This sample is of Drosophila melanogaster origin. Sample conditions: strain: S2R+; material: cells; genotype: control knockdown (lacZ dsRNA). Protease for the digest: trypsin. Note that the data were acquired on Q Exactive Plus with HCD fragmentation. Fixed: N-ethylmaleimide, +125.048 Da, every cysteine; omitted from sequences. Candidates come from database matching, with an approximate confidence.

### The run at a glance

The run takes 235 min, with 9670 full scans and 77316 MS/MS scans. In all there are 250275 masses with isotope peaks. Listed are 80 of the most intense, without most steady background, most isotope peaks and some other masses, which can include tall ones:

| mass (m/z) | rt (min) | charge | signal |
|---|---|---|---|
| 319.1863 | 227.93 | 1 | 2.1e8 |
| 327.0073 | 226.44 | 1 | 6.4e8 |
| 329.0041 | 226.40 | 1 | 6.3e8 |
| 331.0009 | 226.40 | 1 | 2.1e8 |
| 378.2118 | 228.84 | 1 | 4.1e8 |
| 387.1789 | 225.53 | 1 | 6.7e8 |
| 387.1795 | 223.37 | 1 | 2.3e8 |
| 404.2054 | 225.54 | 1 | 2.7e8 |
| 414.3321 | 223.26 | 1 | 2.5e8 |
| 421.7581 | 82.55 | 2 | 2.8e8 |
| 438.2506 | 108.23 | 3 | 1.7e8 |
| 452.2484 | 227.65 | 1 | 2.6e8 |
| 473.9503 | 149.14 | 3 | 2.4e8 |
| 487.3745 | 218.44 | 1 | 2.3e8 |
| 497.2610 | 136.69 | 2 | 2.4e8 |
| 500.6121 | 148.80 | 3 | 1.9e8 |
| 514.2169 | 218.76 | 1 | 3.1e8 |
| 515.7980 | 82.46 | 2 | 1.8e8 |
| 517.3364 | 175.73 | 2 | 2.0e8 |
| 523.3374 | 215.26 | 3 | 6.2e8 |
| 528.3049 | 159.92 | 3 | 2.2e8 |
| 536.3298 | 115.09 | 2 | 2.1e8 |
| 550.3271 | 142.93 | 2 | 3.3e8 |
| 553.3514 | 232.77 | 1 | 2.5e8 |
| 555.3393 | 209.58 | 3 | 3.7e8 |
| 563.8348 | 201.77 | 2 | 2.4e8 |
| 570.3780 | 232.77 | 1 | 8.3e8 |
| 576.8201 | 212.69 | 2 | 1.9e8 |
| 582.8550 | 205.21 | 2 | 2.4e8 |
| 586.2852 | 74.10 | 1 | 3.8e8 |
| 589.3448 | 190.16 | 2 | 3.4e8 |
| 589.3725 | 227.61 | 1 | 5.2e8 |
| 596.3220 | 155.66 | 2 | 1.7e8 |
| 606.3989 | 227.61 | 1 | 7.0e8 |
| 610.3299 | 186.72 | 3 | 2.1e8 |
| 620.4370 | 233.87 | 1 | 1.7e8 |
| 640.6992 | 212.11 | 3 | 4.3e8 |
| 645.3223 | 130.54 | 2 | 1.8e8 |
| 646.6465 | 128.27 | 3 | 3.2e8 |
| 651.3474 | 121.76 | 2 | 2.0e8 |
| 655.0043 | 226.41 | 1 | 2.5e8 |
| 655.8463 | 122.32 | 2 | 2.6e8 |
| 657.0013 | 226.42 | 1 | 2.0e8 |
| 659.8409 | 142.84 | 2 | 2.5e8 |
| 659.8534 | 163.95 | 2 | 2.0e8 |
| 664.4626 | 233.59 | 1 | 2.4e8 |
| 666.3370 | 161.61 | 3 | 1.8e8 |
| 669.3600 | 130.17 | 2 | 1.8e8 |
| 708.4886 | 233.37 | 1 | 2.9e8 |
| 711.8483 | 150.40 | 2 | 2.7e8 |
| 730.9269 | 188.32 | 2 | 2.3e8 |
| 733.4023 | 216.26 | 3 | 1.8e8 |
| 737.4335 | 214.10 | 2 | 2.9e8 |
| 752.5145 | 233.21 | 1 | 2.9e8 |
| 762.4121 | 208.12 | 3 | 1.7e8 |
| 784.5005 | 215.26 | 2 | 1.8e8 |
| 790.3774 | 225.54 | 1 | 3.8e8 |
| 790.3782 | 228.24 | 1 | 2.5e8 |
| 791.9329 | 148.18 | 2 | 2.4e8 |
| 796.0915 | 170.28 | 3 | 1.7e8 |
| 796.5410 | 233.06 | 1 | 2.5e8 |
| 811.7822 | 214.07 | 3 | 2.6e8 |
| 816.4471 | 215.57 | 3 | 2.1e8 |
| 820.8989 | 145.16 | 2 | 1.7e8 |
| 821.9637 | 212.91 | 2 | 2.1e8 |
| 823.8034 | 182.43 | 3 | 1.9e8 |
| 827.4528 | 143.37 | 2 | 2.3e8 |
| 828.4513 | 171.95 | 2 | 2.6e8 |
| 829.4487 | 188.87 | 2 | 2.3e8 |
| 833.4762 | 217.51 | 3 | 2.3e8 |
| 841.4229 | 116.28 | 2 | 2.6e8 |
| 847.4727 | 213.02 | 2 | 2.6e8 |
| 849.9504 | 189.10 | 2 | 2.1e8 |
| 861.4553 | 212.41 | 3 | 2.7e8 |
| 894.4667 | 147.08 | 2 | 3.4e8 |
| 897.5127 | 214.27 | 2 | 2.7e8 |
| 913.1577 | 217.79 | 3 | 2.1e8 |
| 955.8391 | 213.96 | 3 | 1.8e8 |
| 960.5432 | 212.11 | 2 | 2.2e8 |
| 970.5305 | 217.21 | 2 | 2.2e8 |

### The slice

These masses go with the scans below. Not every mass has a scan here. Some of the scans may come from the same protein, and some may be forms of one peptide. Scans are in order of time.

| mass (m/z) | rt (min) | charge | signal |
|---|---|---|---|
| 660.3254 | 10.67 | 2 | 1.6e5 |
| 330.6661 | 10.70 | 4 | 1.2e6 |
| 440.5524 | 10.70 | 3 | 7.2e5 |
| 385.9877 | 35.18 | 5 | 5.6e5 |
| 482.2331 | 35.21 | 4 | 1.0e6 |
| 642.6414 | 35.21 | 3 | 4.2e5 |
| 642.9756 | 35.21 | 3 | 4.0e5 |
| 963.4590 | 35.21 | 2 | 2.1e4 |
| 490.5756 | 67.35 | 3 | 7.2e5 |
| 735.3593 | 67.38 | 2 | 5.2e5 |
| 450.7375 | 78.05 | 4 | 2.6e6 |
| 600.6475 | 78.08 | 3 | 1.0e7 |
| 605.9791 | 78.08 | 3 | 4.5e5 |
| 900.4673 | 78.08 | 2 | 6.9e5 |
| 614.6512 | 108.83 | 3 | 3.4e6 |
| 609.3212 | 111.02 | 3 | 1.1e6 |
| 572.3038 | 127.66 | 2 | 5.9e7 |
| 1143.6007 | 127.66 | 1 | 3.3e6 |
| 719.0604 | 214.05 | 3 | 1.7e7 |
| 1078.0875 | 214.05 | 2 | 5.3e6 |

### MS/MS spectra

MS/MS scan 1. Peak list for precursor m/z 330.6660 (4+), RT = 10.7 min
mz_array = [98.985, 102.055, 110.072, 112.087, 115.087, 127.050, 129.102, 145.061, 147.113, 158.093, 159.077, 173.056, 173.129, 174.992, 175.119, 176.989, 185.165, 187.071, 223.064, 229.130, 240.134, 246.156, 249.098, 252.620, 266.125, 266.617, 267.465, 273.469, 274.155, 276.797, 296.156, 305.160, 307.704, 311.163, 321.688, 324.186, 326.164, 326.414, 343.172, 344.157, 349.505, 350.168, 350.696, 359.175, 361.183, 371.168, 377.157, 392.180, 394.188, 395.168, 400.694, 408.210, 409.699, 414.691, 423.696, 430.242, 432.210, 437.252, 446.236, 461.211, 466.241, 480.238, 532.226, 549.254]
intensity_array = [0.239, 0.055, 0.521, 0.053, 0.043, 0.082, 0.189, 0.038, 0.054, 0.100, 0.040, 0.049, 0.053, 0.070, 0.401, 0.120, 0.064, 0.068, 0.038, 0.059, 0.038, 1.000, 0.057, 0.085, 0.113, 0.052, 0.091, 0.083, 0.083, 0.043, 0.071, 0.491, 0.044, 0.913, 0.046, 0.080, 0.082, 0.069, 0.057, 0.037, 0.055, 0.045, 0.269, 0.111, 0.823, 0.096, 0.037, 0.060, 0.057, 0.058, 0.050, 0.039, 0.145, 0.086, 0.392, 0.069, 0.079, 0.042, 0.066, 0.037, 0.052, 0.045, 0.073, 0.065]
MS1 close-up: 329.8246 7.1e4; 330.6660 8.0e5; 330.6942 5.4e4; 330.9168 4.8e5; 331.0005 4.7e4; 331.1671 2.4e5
Likeliest peptide: HQEHKGEIDAR
Reliability: 99%
Annotation: y2 (246.156) | y3 (361.183) | imm(H) (110.072) | y1 (175.119) | b7^2+ (423.696) | b2 (266.125) | b6^2+ (359.175) | y1-NH3 (158.093) | b7-H2O^2+ (414.691) | prec-H2O^4+ (326.164) | b4 (532.226) | prec-H2O^4+ iso1 (326.414) | int. GE (187.071) | y2-NH3 (229.130) | b3 (395.168) | b2-NH3 (249.098) | y3-H2O (343.172) | imm(E) (102.055) | imm(R-NH3) (112.087) | b4^2+ (266.617) | b6-H2O^2+ (350.168) | b8^2+ (480.238) | int. GE-CO (159.077) | y3-NH3 (344.157) | b3-H2O (377.157)

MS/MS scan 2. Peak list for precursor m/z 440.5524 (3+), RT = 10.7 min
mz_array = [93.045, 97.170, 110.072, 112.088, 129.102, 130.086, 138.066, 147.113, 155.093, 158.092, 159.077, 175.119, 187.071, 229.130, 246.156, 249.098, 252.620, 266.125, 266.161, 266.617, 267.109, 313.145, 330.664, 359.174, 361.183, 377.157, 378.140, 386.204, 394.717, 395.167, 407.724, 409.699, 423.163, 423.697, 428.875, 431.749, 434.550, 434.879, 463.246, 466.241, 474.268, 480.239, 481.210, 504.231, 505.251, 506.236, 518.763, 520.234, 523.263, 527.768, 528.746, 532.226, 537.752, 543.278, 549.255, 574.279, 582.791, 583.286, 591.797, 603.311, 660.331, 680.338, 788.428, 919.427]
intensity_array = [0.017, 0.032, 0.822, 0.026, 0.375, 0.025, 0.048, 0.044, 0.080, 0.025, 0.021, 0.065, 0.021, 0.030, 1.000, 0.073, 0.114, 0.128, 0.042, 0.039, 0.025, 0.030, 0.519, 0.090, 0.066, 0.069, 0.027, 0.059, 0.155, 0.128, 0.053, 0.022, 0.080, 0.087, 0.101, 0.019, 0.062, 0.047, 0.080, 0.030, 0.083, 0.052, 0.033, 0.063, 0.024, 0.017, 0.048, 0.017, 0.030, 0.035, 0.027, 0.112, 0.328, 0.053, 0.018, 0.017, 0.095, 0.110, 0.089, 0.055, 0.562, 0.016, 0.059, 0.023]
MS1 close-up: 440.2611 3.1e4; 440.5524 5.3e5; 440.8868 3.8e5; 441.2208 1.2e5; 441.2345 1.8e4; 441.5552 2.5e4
Same neutral mass as scan 1, at another charge and at about the same time. Recurring here: scan 1's b4, b4^2+, b6^2+, b7^2+, b8^2+, y1, y2 and y3.
Likeliest peptide: HQEHKGEIDAR
Reliability: 99%
Annotation: y2 (246.156) | imm(H) (110.072) | prec^2+ (660.331) | b5^2+ (330.664) | b9^2+ (537.752) | y7^2+ (394.717) | b2 (266.125) | b3 (395.167) | b4 (532.226) | y10-NH3^2+ (583.286) | y10-H2O^2+ (582.791) | b6^2+ (359.174) | y10^2+ (591.797) | b7^2+ (423.697) | y4 (474.268) | y8^2+ (463.246) | b2-NH3 (249.098) | b3-H2O (377.157) | y3 (361.183) | y1 (175.119) | a4 (504.231) | prec-H2O^3+ (434.550) | y7 (788.428) | y7-NH3^2+ (386.204) | y5 (603.311) | b8^2+ (480.239) | y9-H2O^2+ (518.763) | prec-NH3^3+ (434.879) | int. HK (266.161) | b4^2+ (266.617) | y9^2+ (527.768) | int. QEHK (523.263) | y2-NH3 (229.130) | b3-NH3 (378.140) | b9-H2O^2+ (528.746) | imm(R-NH3) (112.088) | y1-NH3 (158.092) | int. EH (267.109) | int. GE (187.071) | int. GE-CO (159.077)

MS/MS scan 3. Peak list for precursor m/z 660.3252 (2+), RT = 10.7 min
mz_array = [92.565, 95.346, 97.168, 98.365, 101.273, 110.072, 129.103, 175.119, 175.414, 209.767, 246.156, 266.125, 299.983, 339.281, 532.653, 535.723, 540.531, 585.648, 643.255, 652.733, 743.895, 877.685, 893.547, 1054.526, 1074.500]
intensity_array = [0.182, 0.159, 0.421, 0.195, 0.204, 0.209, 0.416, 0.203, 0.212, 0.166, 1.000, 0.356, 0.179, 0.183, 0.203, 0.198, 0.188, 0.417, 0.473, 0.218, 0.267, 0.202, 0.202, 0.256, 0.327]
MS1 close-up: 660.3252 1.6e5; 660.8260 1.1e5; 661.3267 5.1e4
Same neutral mass as scan 2, in a different charge state and at about the same time. The peaks in common include that scan's b2, y1 and y2.
Likeliest peptide: HQEHKGEIDAR
Reliability: 90%
Annotation: y2 (246.156) | b2 (266.125) | b9 (1074.500) | y9 (1054.526) | imm(H) (110.072) | y1 (175.119)

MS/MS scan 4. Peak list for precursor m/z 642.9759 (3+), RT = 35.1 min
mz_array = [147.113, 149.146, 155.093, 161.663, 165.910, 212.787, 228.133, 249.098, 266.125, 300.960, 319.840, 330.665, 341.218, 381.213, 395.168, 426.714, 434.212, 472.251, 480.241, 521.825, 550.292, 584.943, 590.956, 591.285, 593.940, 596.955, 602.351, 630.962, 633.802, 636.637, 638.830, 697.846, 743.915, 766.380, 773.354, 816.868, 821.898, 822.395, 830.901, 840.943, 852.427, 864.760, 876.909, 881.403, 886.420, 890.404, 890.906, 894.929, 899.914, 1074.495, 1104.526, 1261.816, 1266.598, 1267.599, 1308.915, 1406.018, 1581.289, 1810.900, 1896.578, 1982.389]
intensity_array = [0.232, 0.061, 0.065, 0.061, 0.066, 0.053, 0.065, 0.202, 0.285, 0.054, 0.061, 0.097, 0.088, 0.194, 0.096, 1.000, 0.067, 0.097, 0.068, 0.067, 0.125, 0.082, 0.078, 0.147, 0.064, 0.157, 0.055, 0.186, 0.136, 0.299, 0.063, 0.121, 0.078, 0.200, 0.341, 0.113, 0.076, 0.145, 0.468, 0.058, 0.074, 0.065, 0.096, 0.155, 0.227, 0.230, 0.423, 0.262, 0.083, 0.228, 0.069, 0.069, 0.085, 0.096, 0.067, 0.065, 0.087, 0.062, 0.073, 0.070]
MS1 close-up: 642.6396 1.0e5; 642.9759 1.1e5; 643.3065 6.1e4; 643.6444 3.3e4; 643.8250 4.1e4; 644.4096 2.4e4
Likeliest peptide: HQEHKGEIDAREDSFK selected as M+1
Reliability: 99%
Annotation: y7^2+ (426.714) | y14^2+ (830.901) | b15^2+ iso1 (890.906) | b13^2+ (773.354) | prec-H2O^3+ (636.637) | b2 (266.125) | y15^2+ (894.929) | y1 (147.113) | b15^2+ (890.404) | b9 (1074.495) | y15-NH3^2+ (886.420) | b2-NH3 (249.098) | y13^2+ (766.380) | y3 (381.213) | y15^3+ (596.955) | b15-H2O^2+ (881.403) | y14-H2O^2+ iso1 (822.395) | y11^2+ (633.802) | y12^2+ (697.846) | b14^2+ (816.868) | b5^2+ (330.665) | b3 (395.168) | y11 iso1 (1267.599) | y11 (1266.598) | y14-H2O^2+ (821.898) | y7 (852.427) | b8^2+ (480.241)

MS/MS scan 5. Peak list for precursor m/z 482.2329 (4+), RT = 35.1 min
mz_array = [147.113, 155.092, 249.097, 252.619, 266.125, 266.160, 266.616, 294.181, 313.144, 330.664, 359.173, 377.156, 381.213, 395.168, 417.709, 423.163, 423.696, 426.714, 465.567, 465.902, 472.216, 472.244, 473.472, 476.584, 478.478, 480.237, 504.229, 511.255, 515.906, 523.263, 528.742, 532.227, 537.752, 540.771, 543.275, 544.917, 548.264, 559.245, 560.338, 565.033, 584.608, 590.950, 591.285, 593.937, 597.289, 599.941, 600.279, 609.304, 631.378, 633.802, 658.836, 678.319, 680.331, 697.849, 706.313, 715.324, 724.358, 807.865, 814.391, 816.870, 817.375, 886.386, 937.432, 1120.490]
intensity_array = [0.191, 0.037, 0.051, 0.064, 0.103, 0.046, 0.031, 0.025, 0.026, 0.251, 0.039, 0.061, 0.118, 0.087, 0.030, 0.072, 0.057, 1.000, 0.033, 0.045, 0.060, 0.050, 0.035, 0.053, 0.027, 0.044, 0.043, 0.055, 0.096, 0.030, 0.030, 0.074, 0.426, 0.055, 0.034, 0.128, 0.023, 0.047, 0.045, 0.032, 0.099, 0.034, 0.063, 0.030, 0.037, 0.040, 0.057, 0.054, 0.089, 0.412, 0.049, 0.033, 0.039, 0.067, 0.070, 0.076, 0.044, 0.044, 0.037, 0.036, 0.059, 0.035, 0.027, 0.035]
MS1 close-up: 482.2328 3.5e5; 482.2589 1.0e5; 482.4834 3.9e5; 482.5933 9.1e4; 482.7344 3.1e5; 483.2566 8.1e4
Compared with scan 2, the neutral mass is about 606.27 Da heavier. Recurring here: that scan's b3, b4, b4^2+, b5^2+, b6^2+, b7^2+, b8^2+ and b9^2+. Shifted by that mass, divided by the ion's charge: scan 2's y7^2+ to 697.849 (y12^2+ here).
Likeliest peptide: HQEHKGEIDAREDSFK
Reliability: 99%
Annotation: y7^2+ (426.714) | b9^2+ (537.752) | y11^2+ (633.802) | b5^2+ (330.664) | y1 (147.113) | b14^3+ (544.917) | y3 (381.213) | b2 (266.125) | b13^3+ (515.906) | b3 (395.168) | b4 (532.227) | y12^2+ (697.849) | b3-H2O (377.156) | int. DARE (472.216) | b14^2+ iso1 (817.375) | b7^2+ (423.696) | y9^2+ (540.771) | y13^3+ (511.255) | b2-NH3 (249.097) | int. HK (266.160) | y12^3+ iso1 (465.902) | b8^2+ (480.237) | b14-H2O^2+ (807.865) | a4 (504.229) | b6^2+ (359.173) | b14^2+ (816.870) | y12^3+ (465.567) | b4^2+ (266.616) | int. QEHK (523.263) | b9-H2O^2+ (528.742) | b15^3+ (593.937) | y7-H2O^2+ (417.709) | y5^2+ (313.144) | y2 (294.181)
Probable second peptide in the scan: KVGEGDEVAGKVEK [z=3] - y5 (560.338) | y6 (631.378) | b7 (715.324) | b8 (814.391)

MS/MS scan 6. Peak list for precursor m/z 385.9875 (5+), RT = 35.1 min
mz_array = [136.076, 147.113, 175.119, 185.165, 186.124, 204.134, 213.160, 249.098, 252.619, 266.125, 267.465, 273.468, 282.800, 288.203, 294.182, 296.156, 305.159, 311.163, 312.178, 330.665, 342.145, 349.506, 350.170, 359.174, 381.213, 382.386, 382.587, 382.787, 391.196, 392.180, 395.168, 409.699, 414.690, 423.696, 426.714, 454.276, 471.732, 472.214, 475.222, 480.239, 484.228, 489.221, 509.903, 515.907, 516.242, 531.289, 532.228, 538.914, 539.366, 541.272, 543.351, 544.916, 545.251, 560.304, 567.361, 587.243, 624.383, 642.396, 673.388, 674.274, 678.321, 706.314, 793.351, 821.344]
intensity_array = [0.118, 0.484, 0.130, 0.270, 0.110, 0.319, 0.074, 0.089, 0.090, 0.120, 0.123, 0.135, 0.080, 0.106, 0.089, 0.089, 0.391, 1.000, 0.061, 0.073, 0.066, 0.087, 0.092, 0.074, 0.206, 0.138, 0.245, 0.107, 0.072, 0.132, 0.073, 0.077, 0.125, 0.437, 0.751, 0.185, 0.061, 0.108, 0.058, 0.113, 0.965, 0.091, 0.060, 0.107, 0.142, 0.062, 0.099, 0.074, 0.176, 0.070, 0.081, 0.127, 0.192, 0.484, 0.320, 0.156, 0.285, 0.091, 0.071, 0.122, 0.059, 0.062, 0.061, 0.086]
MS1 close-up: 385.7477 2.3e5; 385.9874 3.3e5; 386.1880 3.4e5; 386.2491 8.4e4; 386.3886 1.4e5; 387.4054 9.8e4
Same neutral mass as scan 5, in a different charge state and at about the same time. Recurring here: scan 5's b7^2+, b8^2+, b13^3+, b14^3+, y1, y2, y3 and y7^2+.
Likeliest peptide: HQEHKGEIDAREDSFK
Reliability: 99%
Annotation: y8^2+ (484.228) | y7^2+ (426.714) | y1 (147.113) | b7^2+ (423.696) | prec-NH3^5+ (382.587) | y3 (381.213) | b14^3+ iso1 (545.251) | b13^3+ iso1 (516.242) | prec-H2O^5+ (382.386) | b14^3+ (544.916) | b7-H2O^2+ (414.690) | b2 (266.125) | b8^2+ (480.239) | int. KG (186.124) | int. DARE (472.214) | prec-NH3^5+ iso1 (382.787) | b13^3+ (515.907) | b4 (532.228) | b6-H2O^2+ (350.170) | b2-NH3 (249.098) | y2 (294.182) | b7^3+ (282.800) | b6^2+ (359.174) | b5^2+ (330.665) | b3 (395.168) | y6^2+ (391.196) | y8-H2O^2+ (475.222)

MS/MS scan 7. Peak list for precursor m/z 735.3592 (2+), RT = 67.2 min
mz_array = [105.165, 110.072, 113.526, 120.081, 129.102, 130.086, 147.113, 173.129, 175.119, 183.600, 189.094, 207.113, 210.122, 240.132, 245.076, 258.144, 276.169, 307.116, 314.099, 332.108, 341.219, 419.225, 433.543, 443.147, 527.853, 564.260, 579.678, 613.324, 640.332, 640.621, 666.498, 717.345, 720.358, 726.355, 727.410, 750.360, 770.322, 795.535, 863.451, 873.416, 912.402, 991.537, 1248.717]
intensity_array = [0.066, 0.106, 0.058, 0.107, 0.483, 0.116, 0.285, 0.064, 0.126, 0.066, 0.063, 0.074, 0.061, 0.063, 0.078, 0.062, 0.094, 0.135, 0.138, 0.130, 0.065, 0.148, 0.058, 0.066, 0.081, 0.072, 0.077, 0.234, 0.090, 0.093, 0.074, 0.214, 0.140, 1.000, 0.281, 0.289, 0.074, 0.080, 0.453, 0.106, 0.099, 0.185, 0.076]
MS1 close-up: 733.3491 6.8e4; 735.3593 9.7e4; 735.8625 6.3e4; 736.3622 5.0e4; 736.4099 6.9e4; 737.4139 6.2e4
Likeliest peptide: EDSFKLTTESGQK
Reliability: 99%
Annotation: prec-H2O^2+ (726.355) | y1-H2O (129.102) | y8 (863.451) | y7 (750.360) | y1 (147.113) | y11^2+ (613.324) | y9 (991.537) | y4 (419.225) | b6 (720.358) | b3-H2O (314.099) | b3 (332.108) | y1-NH3 (130.086) | imm(F) (120.081) | int. FK (276.169) | b2 (245.076) | y2-NH3 (258.144)

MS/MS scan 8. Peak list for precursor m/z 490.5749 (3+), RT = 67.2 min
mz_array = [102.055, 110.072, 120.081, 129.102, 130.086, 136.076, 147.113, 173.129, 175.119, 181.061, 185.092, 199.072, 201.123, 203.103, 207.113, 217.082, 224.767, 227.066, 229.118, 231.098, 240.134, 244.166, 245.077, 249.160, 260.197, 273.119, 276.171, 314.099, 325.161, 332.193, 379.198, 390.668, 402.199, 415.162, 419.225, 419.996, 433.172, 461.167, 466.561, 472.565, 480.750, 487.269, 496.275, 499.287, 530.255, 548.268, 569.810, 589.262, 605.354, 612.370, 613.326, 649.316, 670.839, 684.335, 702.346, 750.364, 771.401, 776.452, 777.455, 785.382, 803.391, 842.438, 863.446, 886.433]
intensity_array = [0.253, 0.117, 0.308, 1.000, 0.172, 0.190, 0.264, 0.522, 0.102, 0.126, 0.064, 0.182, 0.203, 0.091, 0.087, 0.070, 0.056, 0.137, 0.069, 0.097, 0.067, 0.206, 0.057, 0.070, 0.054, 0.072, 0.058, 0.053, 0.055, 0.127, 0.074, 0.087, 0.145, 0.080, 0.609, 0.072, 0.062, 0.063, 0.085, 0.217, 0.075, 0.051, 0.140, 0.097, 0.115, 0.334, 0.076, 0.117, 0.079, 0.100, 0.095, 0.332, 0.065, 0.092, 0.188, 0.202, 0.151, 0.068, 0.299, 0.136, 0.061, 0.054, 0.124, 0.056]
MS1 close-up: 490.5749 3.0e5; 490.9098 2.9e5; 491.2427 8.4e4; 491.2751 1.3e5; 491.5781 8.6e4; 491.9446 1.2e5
Same neutral mass as scan 7, at another charge and at about the same time. The peaks in common include scan 7's b2, y1, y4, y7, y8 and y11^2+.
Likeliest peptide: EDSFKLTTESGQK
Reliability: 99%
Annotation: y1-H2O (129.102) | y4 (419.225) | y5 (548.268) | y6 (649.316) | imm(F) (120.081) | y1 (147.113) | a1 (102.055) | y7 (750.364) | b6-H2O (702.346) | y1-NH3 (130.086) | y4-NH3 (402.199) | y9^2+ (496.275) | b2-H2O (227.066) | y3 (332.193) | y8 (863.446) | b5-H2O (589.262) | y5-H2O (530.255) | int. TE (231.098) | y11^2+ (613.326) | int. TT (203.103) | y10^2+ (569.810) | int. SGQ (273.119) | a2 (217.082) | y12^2+ (670.839) | int. TT-H2O (185.092) | b4-H2O (461.167) | b7-H2O (803.391) | int. FK (276.171) | b2 (245.077) | y6^2+ (325.161) | b3-H2O (314.099) | y9-H2O^2+ (487.269)

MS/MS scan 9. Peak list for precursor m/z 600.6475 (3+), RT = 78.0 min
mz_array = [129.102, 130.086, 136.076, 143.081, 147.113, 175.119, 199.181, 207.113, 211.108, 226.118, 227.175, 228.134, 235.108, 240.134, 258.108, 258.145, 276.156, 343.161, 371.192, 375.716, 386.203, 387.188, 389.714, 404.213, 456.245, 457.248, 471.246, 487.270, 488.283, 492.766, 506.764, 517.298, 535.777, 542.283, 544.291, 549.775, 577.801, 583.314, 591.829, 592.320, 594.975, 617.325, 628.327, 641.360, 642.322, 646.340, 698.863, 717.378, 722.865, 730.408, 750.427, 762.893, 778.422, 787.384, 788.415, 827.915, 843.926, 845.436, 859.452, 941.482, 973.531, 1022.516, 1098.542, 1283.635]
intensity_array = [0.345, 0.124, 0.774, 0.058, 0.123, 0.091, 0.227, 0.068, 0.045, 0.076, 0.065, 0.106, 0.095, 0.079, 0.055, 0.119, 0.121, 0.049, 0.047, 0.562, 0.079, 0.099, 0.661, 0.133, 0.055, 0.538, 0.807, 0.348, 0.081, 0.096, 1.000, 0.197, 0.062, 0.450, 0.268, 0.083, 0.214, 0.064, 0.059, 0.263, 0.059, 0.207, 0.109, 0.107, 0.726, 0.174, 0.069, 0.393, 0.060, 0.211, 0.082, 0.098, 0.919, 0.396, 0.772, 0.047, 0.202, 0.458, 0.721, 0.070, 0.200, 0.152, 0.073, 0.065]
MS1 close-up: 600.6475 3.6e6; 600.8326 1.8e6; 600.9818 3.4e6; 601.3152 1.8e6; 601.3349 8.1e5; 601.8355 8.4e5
Likeliest peptide: LLEREHYAAAEIQEK
Reliability: 99%
Annotation: b8^2+ (506.764) | b6 (778.422) | b7^2+ (471.246) | imm(Y) (136.076) | y7 (788.415) | b11^2+ (642.322) | y8 (859.452) | b6^2+ (389.714) | b9^2+ (542.283) | y13^2+ (787.384) | y6 (717.378) | y1-H2O (129.102) | a2 (199.181) | b10^2+ (577.801) | y14^2+ (843.926) | y4 (517.298) | y5 (646.340) | y9 (1022.516) | y3 (404.213) | y1-NH3 (130.086) | y1 (147.113) | y2 (276.156) | y2-H2O (258.145) | y5-H2O (628.327) | b5 (641.360) | y3-NH3 (387.188) | b13^2+ (762.893) | int. YA (235.108) | a6 (750.427) | y3-H2O (386.203) | b7 (941.482) | b12^2+ (698.863) | int. YA-CO (207.113) | b11 (1283.635) | b2 (227.175) | y12^2+ (722.865) | prec-NH3^3+ (594.975) | int. AA (143.081) | int. QE (258.108) | int. AAAE (343.161) | int. EIQ (371.192)
Probable second peptide in the scan: LNKDIEALER [z=2] - y1 (175.119) | b2 (228.134) | y4 (488.283) | y5 (617.325) | y6 (730.408) | y7 (845.436) | y8 (973.531)

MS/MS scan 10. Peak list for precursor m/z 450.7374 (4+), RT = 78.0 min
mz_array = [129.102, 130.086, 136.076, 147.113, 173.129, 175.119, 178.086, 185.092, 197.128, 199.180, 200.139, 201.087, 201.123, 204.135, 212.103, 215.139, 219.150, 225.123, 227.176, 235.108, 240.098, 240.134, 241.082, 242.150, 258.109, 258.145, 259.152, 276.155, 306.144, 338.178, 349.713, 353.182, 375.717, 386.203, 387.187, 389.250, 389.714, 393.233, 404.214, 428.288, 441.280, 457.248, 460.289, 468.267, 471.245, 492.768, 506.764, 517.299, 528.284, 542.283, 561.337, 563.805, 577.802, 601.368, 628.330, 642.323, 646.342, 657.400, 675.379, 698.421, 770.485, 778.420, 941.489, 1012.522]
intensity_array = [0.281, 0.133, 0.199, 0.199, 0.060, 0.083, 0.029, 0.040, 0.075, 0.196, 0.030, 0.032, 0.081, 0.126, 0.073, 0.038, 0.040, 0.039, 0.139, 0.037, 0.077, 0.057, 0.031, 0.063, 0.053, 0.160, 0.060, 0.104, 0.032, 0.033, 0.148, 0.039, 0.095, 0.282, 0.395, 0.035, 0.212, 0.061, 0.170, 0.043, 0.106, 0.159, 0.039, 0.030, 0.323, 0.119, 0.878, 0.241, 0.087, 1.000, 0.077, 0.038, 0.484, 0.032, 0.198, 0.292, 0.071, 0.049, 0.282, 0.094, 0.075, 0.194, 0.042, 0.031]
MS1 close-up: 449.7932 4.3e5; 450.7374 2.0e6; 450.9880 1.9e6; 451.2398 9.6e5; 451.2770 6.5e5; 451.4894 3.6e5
The same neutral mass as scan 9, in a different charge state and at about the same time. Recurring here: that scan's b9^2+, b10^2+, b11^2+, y1, y2, y3, y4 and y5.
Likeliest peptide: LLEREHYAAAEIQEK
Reliability: 99%
Annotation: b9^2+ (542.283) | b8^2+ (506.764) | b10^2+ (577.802) | y3-NH3 (387.187) | b7^2+ (471.245) | b11^2+ (642.323) | y3-H2O (386.203) | y1-H2O (129.102) | y4 (517.299) | b6^2+ (389.714) | imm(Y) (136.076) | y1 (147.113) | y5-H2O (628.330) | a2 (199.180) | b6 (778.420) | y3 (404.214) | y2-H2O (258.145) | b2 (227.176) | y1-NH3 (130.086) | y2 (276.155) | int. QE-H2O (240.098) | y5 (646.342) | int. IQ (242.150) | y4^2+ (259.152) | int. QE (258.109) | b7 (941.489) | int. YA (235.108) | b8^3+ (338.178) | int. AE (201.087) | int. YAA (306.144) | b8 (1012.522)

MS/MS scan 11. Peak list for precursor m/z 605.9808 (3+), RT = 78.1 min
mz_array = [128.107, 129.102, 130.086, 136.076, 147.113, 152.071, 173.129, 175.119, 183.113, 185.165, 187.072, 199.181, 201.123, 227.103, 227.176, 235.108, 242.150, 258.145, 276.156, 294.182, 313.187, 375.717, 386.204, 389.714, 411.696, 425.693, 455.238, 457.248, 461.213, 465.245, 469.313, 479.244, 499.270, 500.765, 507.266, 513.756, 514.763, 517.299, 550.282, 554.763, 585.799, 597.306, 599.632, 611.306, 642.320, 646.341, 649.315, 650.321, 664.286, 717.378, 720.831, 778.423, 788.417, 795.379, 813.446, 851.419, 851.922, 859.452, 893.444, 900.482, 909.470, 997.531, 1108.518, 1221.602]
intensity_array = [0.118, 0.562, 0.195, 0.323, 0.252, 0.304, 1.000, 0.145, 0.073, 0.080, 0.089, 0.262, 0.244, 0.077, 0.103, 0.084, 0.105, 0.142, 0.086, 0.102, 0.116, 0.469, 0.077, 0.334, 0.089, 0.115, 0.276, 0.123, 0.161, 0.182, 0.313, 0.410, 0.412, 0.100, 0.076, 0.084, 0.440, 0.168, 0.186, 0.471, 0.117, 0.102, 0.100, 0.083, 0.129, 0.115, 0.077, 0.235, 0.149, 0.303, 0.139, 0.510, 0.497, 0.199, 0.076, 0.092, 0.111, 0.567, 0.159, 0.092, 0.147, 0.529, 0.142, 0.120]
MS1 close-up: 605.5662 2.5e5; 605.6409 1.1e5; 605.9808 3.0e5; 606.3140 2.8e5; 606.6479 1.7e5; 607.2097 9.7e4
Likeliest peptide: no reliable match

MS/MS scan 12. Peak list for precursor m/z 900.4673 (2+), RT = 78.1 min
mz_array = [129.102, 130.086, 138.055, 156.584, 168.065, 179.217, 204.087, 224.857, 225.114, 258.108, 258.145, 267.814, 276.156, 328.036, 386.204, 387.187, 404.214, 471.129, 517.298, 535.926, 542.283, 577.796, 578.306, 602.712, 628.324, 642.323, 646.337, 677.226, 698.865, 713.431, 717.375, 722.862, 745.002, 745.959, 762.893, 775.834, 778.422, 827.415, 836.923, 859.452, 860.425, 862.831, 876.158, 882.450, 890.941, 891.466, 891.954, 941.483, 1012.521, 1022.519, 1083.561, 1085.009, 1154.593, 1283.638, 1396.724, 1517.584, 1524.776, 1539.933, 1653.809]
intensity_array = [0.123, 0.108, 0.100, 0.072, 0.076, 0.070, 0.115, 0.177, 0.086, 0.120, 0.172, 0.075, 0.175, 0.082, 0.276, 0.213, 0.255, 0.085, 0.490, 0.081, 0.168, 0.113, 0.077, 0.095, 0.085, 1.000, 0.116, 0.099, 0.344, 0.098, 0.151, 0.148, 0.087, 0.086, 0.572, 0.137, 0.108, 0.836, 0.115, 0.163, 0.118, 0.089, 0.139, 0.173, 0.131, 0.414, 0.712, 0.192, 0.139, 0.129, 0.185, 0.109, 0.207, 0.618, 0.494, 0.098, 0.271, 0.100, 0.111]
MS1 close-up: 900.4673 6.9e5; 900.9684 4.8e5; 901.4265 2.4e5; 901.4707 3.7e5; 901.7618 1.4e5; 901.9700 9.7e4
Same neutral mass as scan 10, in a different charge state and at about the same time. Recurring here: scan 10's b8, b9^2+, b10^2+, b11^2+, y2, y3, y4 and y5.
Likeliest peptide: LLEREHYAAAEIQEK
Reliability: 99%
Annotation: b11^2+ (642.323) | b14^2+ (827.415) | prec-NH3^2+ (891.954) | b11 (1283.638) | b13^2+ (762.893) | b12 (1396.724) | y4 (517.298) | prec-H2O^2+ (891.466) | b12^2+ (698.865) | y3-H2O (386.204) | b13 (1524.776) | y3 (404.214) | y3-NH3 (387.187) | b10 (1154.593) | b7 (941.483) | b9 (1083.561) | y2 (276.156) | y2-H2O (258.145) | b9^2+ (542.283) | y8 (859.452) | y6 (717.375) | y12^2+ (722.862) | b8 (1012.521) | y9 (1022.519) | y1-H2O (129.102) | int. QE (258.108) | y5 (646.337) | b10^2+ (577.796) | b14 (1653.809) | b6 (778.422) | y1-NH3 (130.086) | y5-H2O (628.324)

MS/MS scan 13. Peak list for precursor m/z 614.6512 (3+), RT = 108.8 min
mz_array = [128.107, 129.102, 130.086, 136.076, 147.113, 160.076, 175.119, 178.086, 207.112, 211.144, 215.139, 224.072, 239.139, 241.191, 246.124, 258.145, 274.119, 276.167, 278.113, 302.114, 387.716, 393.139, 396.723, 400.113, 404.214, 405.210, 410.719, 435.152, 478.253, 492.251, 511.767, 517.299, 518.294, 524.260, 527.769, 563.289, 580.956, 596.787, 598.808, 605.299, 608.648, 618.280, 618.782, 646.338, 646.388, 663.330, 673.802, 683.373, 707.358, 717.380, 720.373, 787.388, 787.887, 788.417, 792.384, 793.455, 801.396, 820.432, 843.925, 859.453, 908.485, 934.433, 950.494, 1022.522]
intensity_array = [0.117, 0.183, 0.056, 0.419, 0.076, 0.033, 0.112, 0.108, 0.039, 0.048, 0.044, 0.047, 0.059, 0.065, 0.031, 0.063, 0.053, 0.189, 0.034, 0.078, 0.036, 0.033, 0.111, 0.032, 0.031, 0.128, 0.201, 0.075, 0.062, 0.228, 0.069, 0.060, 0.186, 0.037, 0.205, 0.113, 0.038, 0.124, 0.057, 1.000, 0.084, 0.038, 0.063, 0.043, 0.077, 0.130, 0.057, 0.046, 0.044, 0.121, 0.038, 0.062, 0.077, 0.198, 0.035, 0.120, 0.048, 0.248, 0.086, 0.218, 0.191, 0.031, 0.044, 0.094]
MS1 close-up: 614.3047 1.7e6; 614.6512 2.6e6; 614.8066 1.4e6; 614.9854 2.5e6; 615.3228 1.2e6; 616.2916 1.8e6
Compared with scan 9, this peptide measures about 42.01 Da heavier. Recurring here: that scan's y4, y5, y6, y7, y8, y9, y13^2+ and y14^2+. Moved by the same mass, divided by the ion's charge: that scan's b5 to 683.373, b6 to 820.432, b6^2+ to 410.719, b7^2+ to 492.251, b8^2+ to 527.769.
Likeliest peptide: [Acetyl]-LLEREHYAAAEIQEK
Reliability: 85%
Competing matches: another sequence or form (15%)
Annotation: imm(Y) (136.076) | b6 (820.432) | b7^2+ (492.251) | y8 (859.453) | b8^2+ (527.769) | b6^2+ (410.719) | y7 (788.417) | y1-H2O (129.102) | b11^2+ (663.330) | y6 (717.380) | a1 (128.107) | b9^2+ (563.289) | y9 (1022.522) | y14^2+ (843.925) | prec-H2O^3+ (608.648) | y13^2+ iso1 (787.887) | y1 (147.113) | y9^2+ (511.767) | a2 (241.191) | y2-H2O (258.145) | y13^2+ (787.388) | y4 (517.299) | b10^2+ (598.808) | y1-NH3 (130.086) | b5 (683.373) | y5 (646.338) | y3 (404.214)

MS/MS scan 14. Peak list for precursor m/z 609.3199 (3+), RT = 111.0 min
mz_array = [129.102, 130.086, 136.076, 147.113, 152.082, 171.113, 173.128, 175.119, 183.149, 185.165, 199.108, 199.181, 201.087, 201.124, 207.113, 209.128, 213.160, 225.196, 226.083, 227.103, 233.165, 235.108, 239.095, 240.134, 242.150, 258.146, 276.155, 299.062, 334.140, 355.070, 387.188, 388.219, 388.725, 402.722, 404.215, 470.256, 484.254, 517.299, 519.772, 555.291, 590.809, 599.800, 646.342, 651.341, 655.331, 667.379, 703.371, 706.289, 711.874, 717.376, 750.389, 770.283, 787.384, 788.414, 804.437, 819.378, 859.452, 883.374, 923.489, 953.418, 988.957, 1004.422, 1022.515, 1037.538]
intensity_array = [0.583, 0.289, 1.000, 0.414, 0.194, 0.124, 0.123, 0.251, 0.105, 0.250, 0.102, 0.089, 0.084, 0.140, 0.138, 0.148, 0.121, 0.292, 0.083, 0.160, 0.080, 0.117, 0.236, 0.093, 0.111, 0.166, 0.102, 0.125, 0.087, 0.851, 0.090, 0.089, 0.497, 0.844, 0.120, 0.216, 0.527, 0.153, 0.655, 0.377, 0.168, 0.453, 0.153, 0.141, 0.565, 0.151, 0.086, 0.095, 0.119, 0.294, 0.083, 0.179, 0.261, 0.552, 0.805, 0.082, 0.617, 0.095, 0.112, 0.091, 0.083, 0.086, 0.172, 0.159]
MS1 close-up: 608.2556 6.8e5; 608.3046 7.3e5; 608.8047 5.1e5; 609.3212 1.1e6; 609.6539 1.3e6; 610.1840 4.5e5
Against scan 9, the neutral mass is about 26.02 Da heavier. The peaks in common include that scan's y3, y4, y5, y6, y7, y8, y9 and y13^2+. Moved by the same mass, divided by the ion's charge: scan 9's b5 to 667.379, b6 to 804.437, b6^2+ to 402.722, b7^2+ to 484.254, b8^2+ to 519.772.
Likeliest peptide: [Delta:H(2)C(2)]-LLEREHYAAAEIQEK
Reliability: 85%
Competing matches: another sequence or form (15%)
Annotation: imm(Y) (136.076) | b6^2+ (402.722) | b6 (804.437) | b8^2+ (519.772) | y8 (859.452) | y1-H2O (129.102) | b11^2+ (655.331) | y7 (788.414) | b7^2+ (484.254) | y1 (147.113) | b9^2+ (555.291) | y6 (717.376) | a2 (225.196) | y1-NH3 (130.086) | y13^2+ (787.384) | y9 (1022.515) | b10^2+ (590.809) | y2-H2O (258.146) | y5 (646.342) | y4 (517.299) | b5 (667.379) | int. YA-CO (207.113) | y3 (404.215) | b12^2+ (711.874) | int. YA (235.108) | int. IQ (242.150) | y2 (276.155) | y3-NH3 (387.188) | int. AE (201.087)

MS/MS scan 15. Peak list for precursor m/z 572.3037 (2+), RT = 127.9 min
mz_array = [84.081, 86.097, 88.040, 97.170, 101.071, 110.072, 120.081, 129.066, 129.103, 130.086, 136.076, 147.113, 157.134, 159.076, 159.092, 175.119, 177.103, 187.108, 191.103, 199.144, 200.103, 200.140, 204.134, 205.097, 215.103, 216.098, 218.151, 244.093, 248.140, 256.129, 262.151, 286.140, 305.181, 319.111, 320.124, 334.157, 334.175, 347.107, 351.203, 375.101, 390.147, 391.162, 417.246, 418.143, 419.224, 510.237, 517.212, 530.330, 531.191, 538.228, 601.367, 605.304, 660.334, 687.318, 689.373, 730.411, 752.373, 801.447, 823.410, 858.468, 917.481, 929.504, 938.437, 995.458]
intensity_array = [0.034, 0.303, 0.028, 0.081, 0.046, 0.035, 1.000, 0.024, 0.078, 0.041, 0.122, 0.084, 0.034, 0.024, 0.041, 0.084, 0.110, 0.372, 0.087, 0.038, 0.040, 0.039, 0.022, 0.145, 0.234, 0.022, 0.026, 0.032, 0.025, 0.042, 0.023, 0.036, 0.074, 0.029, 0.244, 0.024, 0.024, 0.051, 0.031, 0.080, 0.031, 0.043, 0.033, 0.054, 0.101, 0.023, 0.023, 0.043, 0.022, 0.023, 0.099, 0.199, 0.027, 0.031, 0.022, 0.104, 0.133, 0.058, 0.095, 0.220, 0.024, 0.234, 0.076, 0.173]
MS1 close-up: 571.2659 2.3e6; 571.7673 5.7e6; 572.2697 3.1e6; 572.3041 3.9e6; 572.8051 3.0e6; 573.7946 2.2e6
Likeliest peptide: DVAGAEALLER
Reliability: 99%
Annotation: a2 (187.108) | imm(L/I) (86.097) | b2 (215.103) | y9 (929.504) | y8 (858.468) | y6 (730.411) | y5 (601.367) | y1 (175.119) | y7 (801.447) | y4 (530.330) | int. AGA (200.103) | b3 (286.140) | y3 (417.246) | a1 (88.040)
Probable second peptide in the scan: FGDAFWNSAK [z=2] - y1 (147.113) | b2 (205.097) | y2 (218.151) | y3 (305.181) | b3 (320.124) | b4 (391.162) | y4 (419.224) | b5 (538.228) | y5 (605.304) | y6 (752.373) | y7 (823.410) | y8 (938.437) | y9 (995.458)

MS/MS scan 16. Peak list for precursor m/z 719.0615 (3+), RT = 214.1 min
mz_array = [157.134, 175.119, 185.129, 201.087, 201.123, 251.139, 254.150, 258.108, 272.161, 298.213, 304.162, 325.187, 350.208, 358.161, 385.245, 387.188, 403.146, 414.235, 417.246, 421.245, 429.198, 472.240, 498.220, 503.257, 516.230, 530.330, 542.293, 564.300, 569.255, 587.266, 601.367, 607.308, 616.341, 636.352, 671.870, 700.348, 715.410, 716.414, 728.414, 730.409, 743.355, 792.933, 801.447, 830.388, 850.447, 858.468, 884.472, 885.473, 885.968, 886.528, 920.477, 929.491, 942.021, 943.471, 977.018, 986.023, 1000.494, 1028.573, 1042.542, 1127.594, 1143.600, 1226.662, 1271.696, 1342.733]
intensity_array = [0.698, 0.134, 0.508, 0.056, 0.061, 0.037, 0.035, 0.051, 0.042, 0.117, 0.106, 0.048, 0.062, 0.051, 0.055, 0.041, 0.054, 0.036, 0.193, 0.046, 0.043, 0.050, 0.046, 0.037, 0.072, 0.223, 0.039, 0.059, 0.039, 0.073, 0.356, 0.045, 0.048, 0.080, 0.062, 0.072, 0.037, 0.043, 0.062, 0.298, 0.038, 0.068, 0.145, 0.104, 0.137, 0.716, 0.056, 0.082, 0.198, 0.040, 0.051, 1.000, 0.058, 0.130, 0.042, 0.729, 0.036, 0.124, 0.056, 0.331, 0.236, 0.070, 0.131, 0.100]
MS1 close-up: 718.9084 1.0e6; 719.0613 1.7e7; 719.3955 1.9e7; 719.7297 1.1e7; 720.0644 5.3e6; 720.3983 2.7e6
Compared with scan 15, this peptide measures about 1011.57 Da heavier. Shared peaks include that scan's y1, y3, y4, y5, y6, y7 and y8. Shifted by that mass: scan 15's b2 to 1226.662 (b12 here).
Likeliest peptide: AIISADELAKDVAGAEALLER
Reliability: 99%
Annotation: y19^2+ (986.023) | y8 (858.468) | a2 (157.134) | b2 (185.129) | y5 (601.367) | b11 (1127.594) | y6 (730.409) | y11 (1143.600) | y4 (530.330) | y17^2+ (885.968) | y3 (417.246) | y7 (801.447) | y16^2+ (850.447) | y1 (175.119) | y12 (1271.696) | y10 (1028.573) | b3 (298.213) | y2 (304.162) | y13 (1342.733) | y12^2+ (636.352) | b7 (700.348) | b12 (1226.662) | y15^2+ (792.933) | y14^2+ (728.414) | y13^2+ (671.870) | int. IS (201.123) | b11^2+ (564.300) | b9 (884.472) | int. AE (201.087) | b4 (385.245) | int. SADE (403.146) | y18-H2O^2+ (920.477) | int. DEL (358.161) | int. GAE (258.108) | int. ADEL (429.198) | y19-H2O^2+ (977.018) | int. ISA (272.161) | int. ISAD (387.188) | int. AKDV (414.235) | int. ISA-H2O (254.150)

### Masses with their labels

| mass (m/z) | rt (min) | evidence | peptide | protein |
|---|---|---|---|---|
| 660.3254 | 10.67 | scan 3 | HQEHKGEIDAR | alpha-Spec |
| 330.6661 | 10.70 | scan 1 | HQEHKGEIDAR | alpha-Spec |
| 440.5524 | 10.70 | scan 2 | HQEHKGEIDAR | alpha-Spec |
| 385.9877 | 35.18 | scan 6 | HQEHKGEIDAREDSFK | alpha-Spec |
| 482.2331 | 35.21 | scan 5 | HQEHKGEIDAREDSFK | alpha-Spec |
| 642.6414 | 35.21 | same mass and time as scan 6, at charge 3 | HQEHKGEIDAREDSFK | alpha-Spec |
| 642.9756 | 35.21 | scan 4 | HQEHKGEIDAREDSFK selected as M+1 | alpha-Spec |
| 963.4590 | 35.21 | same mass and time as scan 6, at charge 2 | HQEHKGEIDAREDSFK | alpha-Spec |
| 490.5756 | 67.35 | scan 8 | EDSFKLTTESGQK | alpha-Spec |
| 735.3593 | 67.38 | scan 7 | EDSFKLTTESGQK | alpha-Spec |
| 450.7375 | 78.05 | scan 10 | LLEREHYAAAEIQEK | alpha-Spec |
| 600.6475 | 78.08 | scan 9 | LLEREHYAAAEIQEK | alpha-Spec |
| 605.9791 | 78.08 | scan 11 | unknown | - |
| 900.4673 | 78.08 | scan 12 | LLEREHYAAAEIQEK | alpha-Spec |
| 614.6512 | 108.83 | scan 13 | [Acetyl]-LLEREHYAAAEIQEK | alpha-Spec |
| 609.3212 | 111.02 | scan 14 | [Delta:H(2)C(2)]-LLEREHYAAAEIQEK | alpha-Spec |
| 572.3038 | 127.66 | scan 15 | DVAGAEALLER | alpha-Spec |
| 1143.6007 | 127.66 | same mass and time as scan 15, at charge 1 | DVAGAEALLER | alpha-Spec |
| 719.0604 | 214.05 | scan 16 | AIISADELAKDVAGAEALLER | alpha-Spec |
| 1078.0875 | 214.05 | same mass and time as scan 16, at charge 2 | AIISADELAKDVAGAEALLER | alpha-Spec |

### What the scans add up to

- Scans 1, 2, 3, 4, 5, 6, 7, 8, 9, 10, 12, 13, 14, 15 and 16: 6 peptides of Spectrin alpha chain (alpha-Spec, P13395). These scans cover residues 385-444 of its 2415 residues.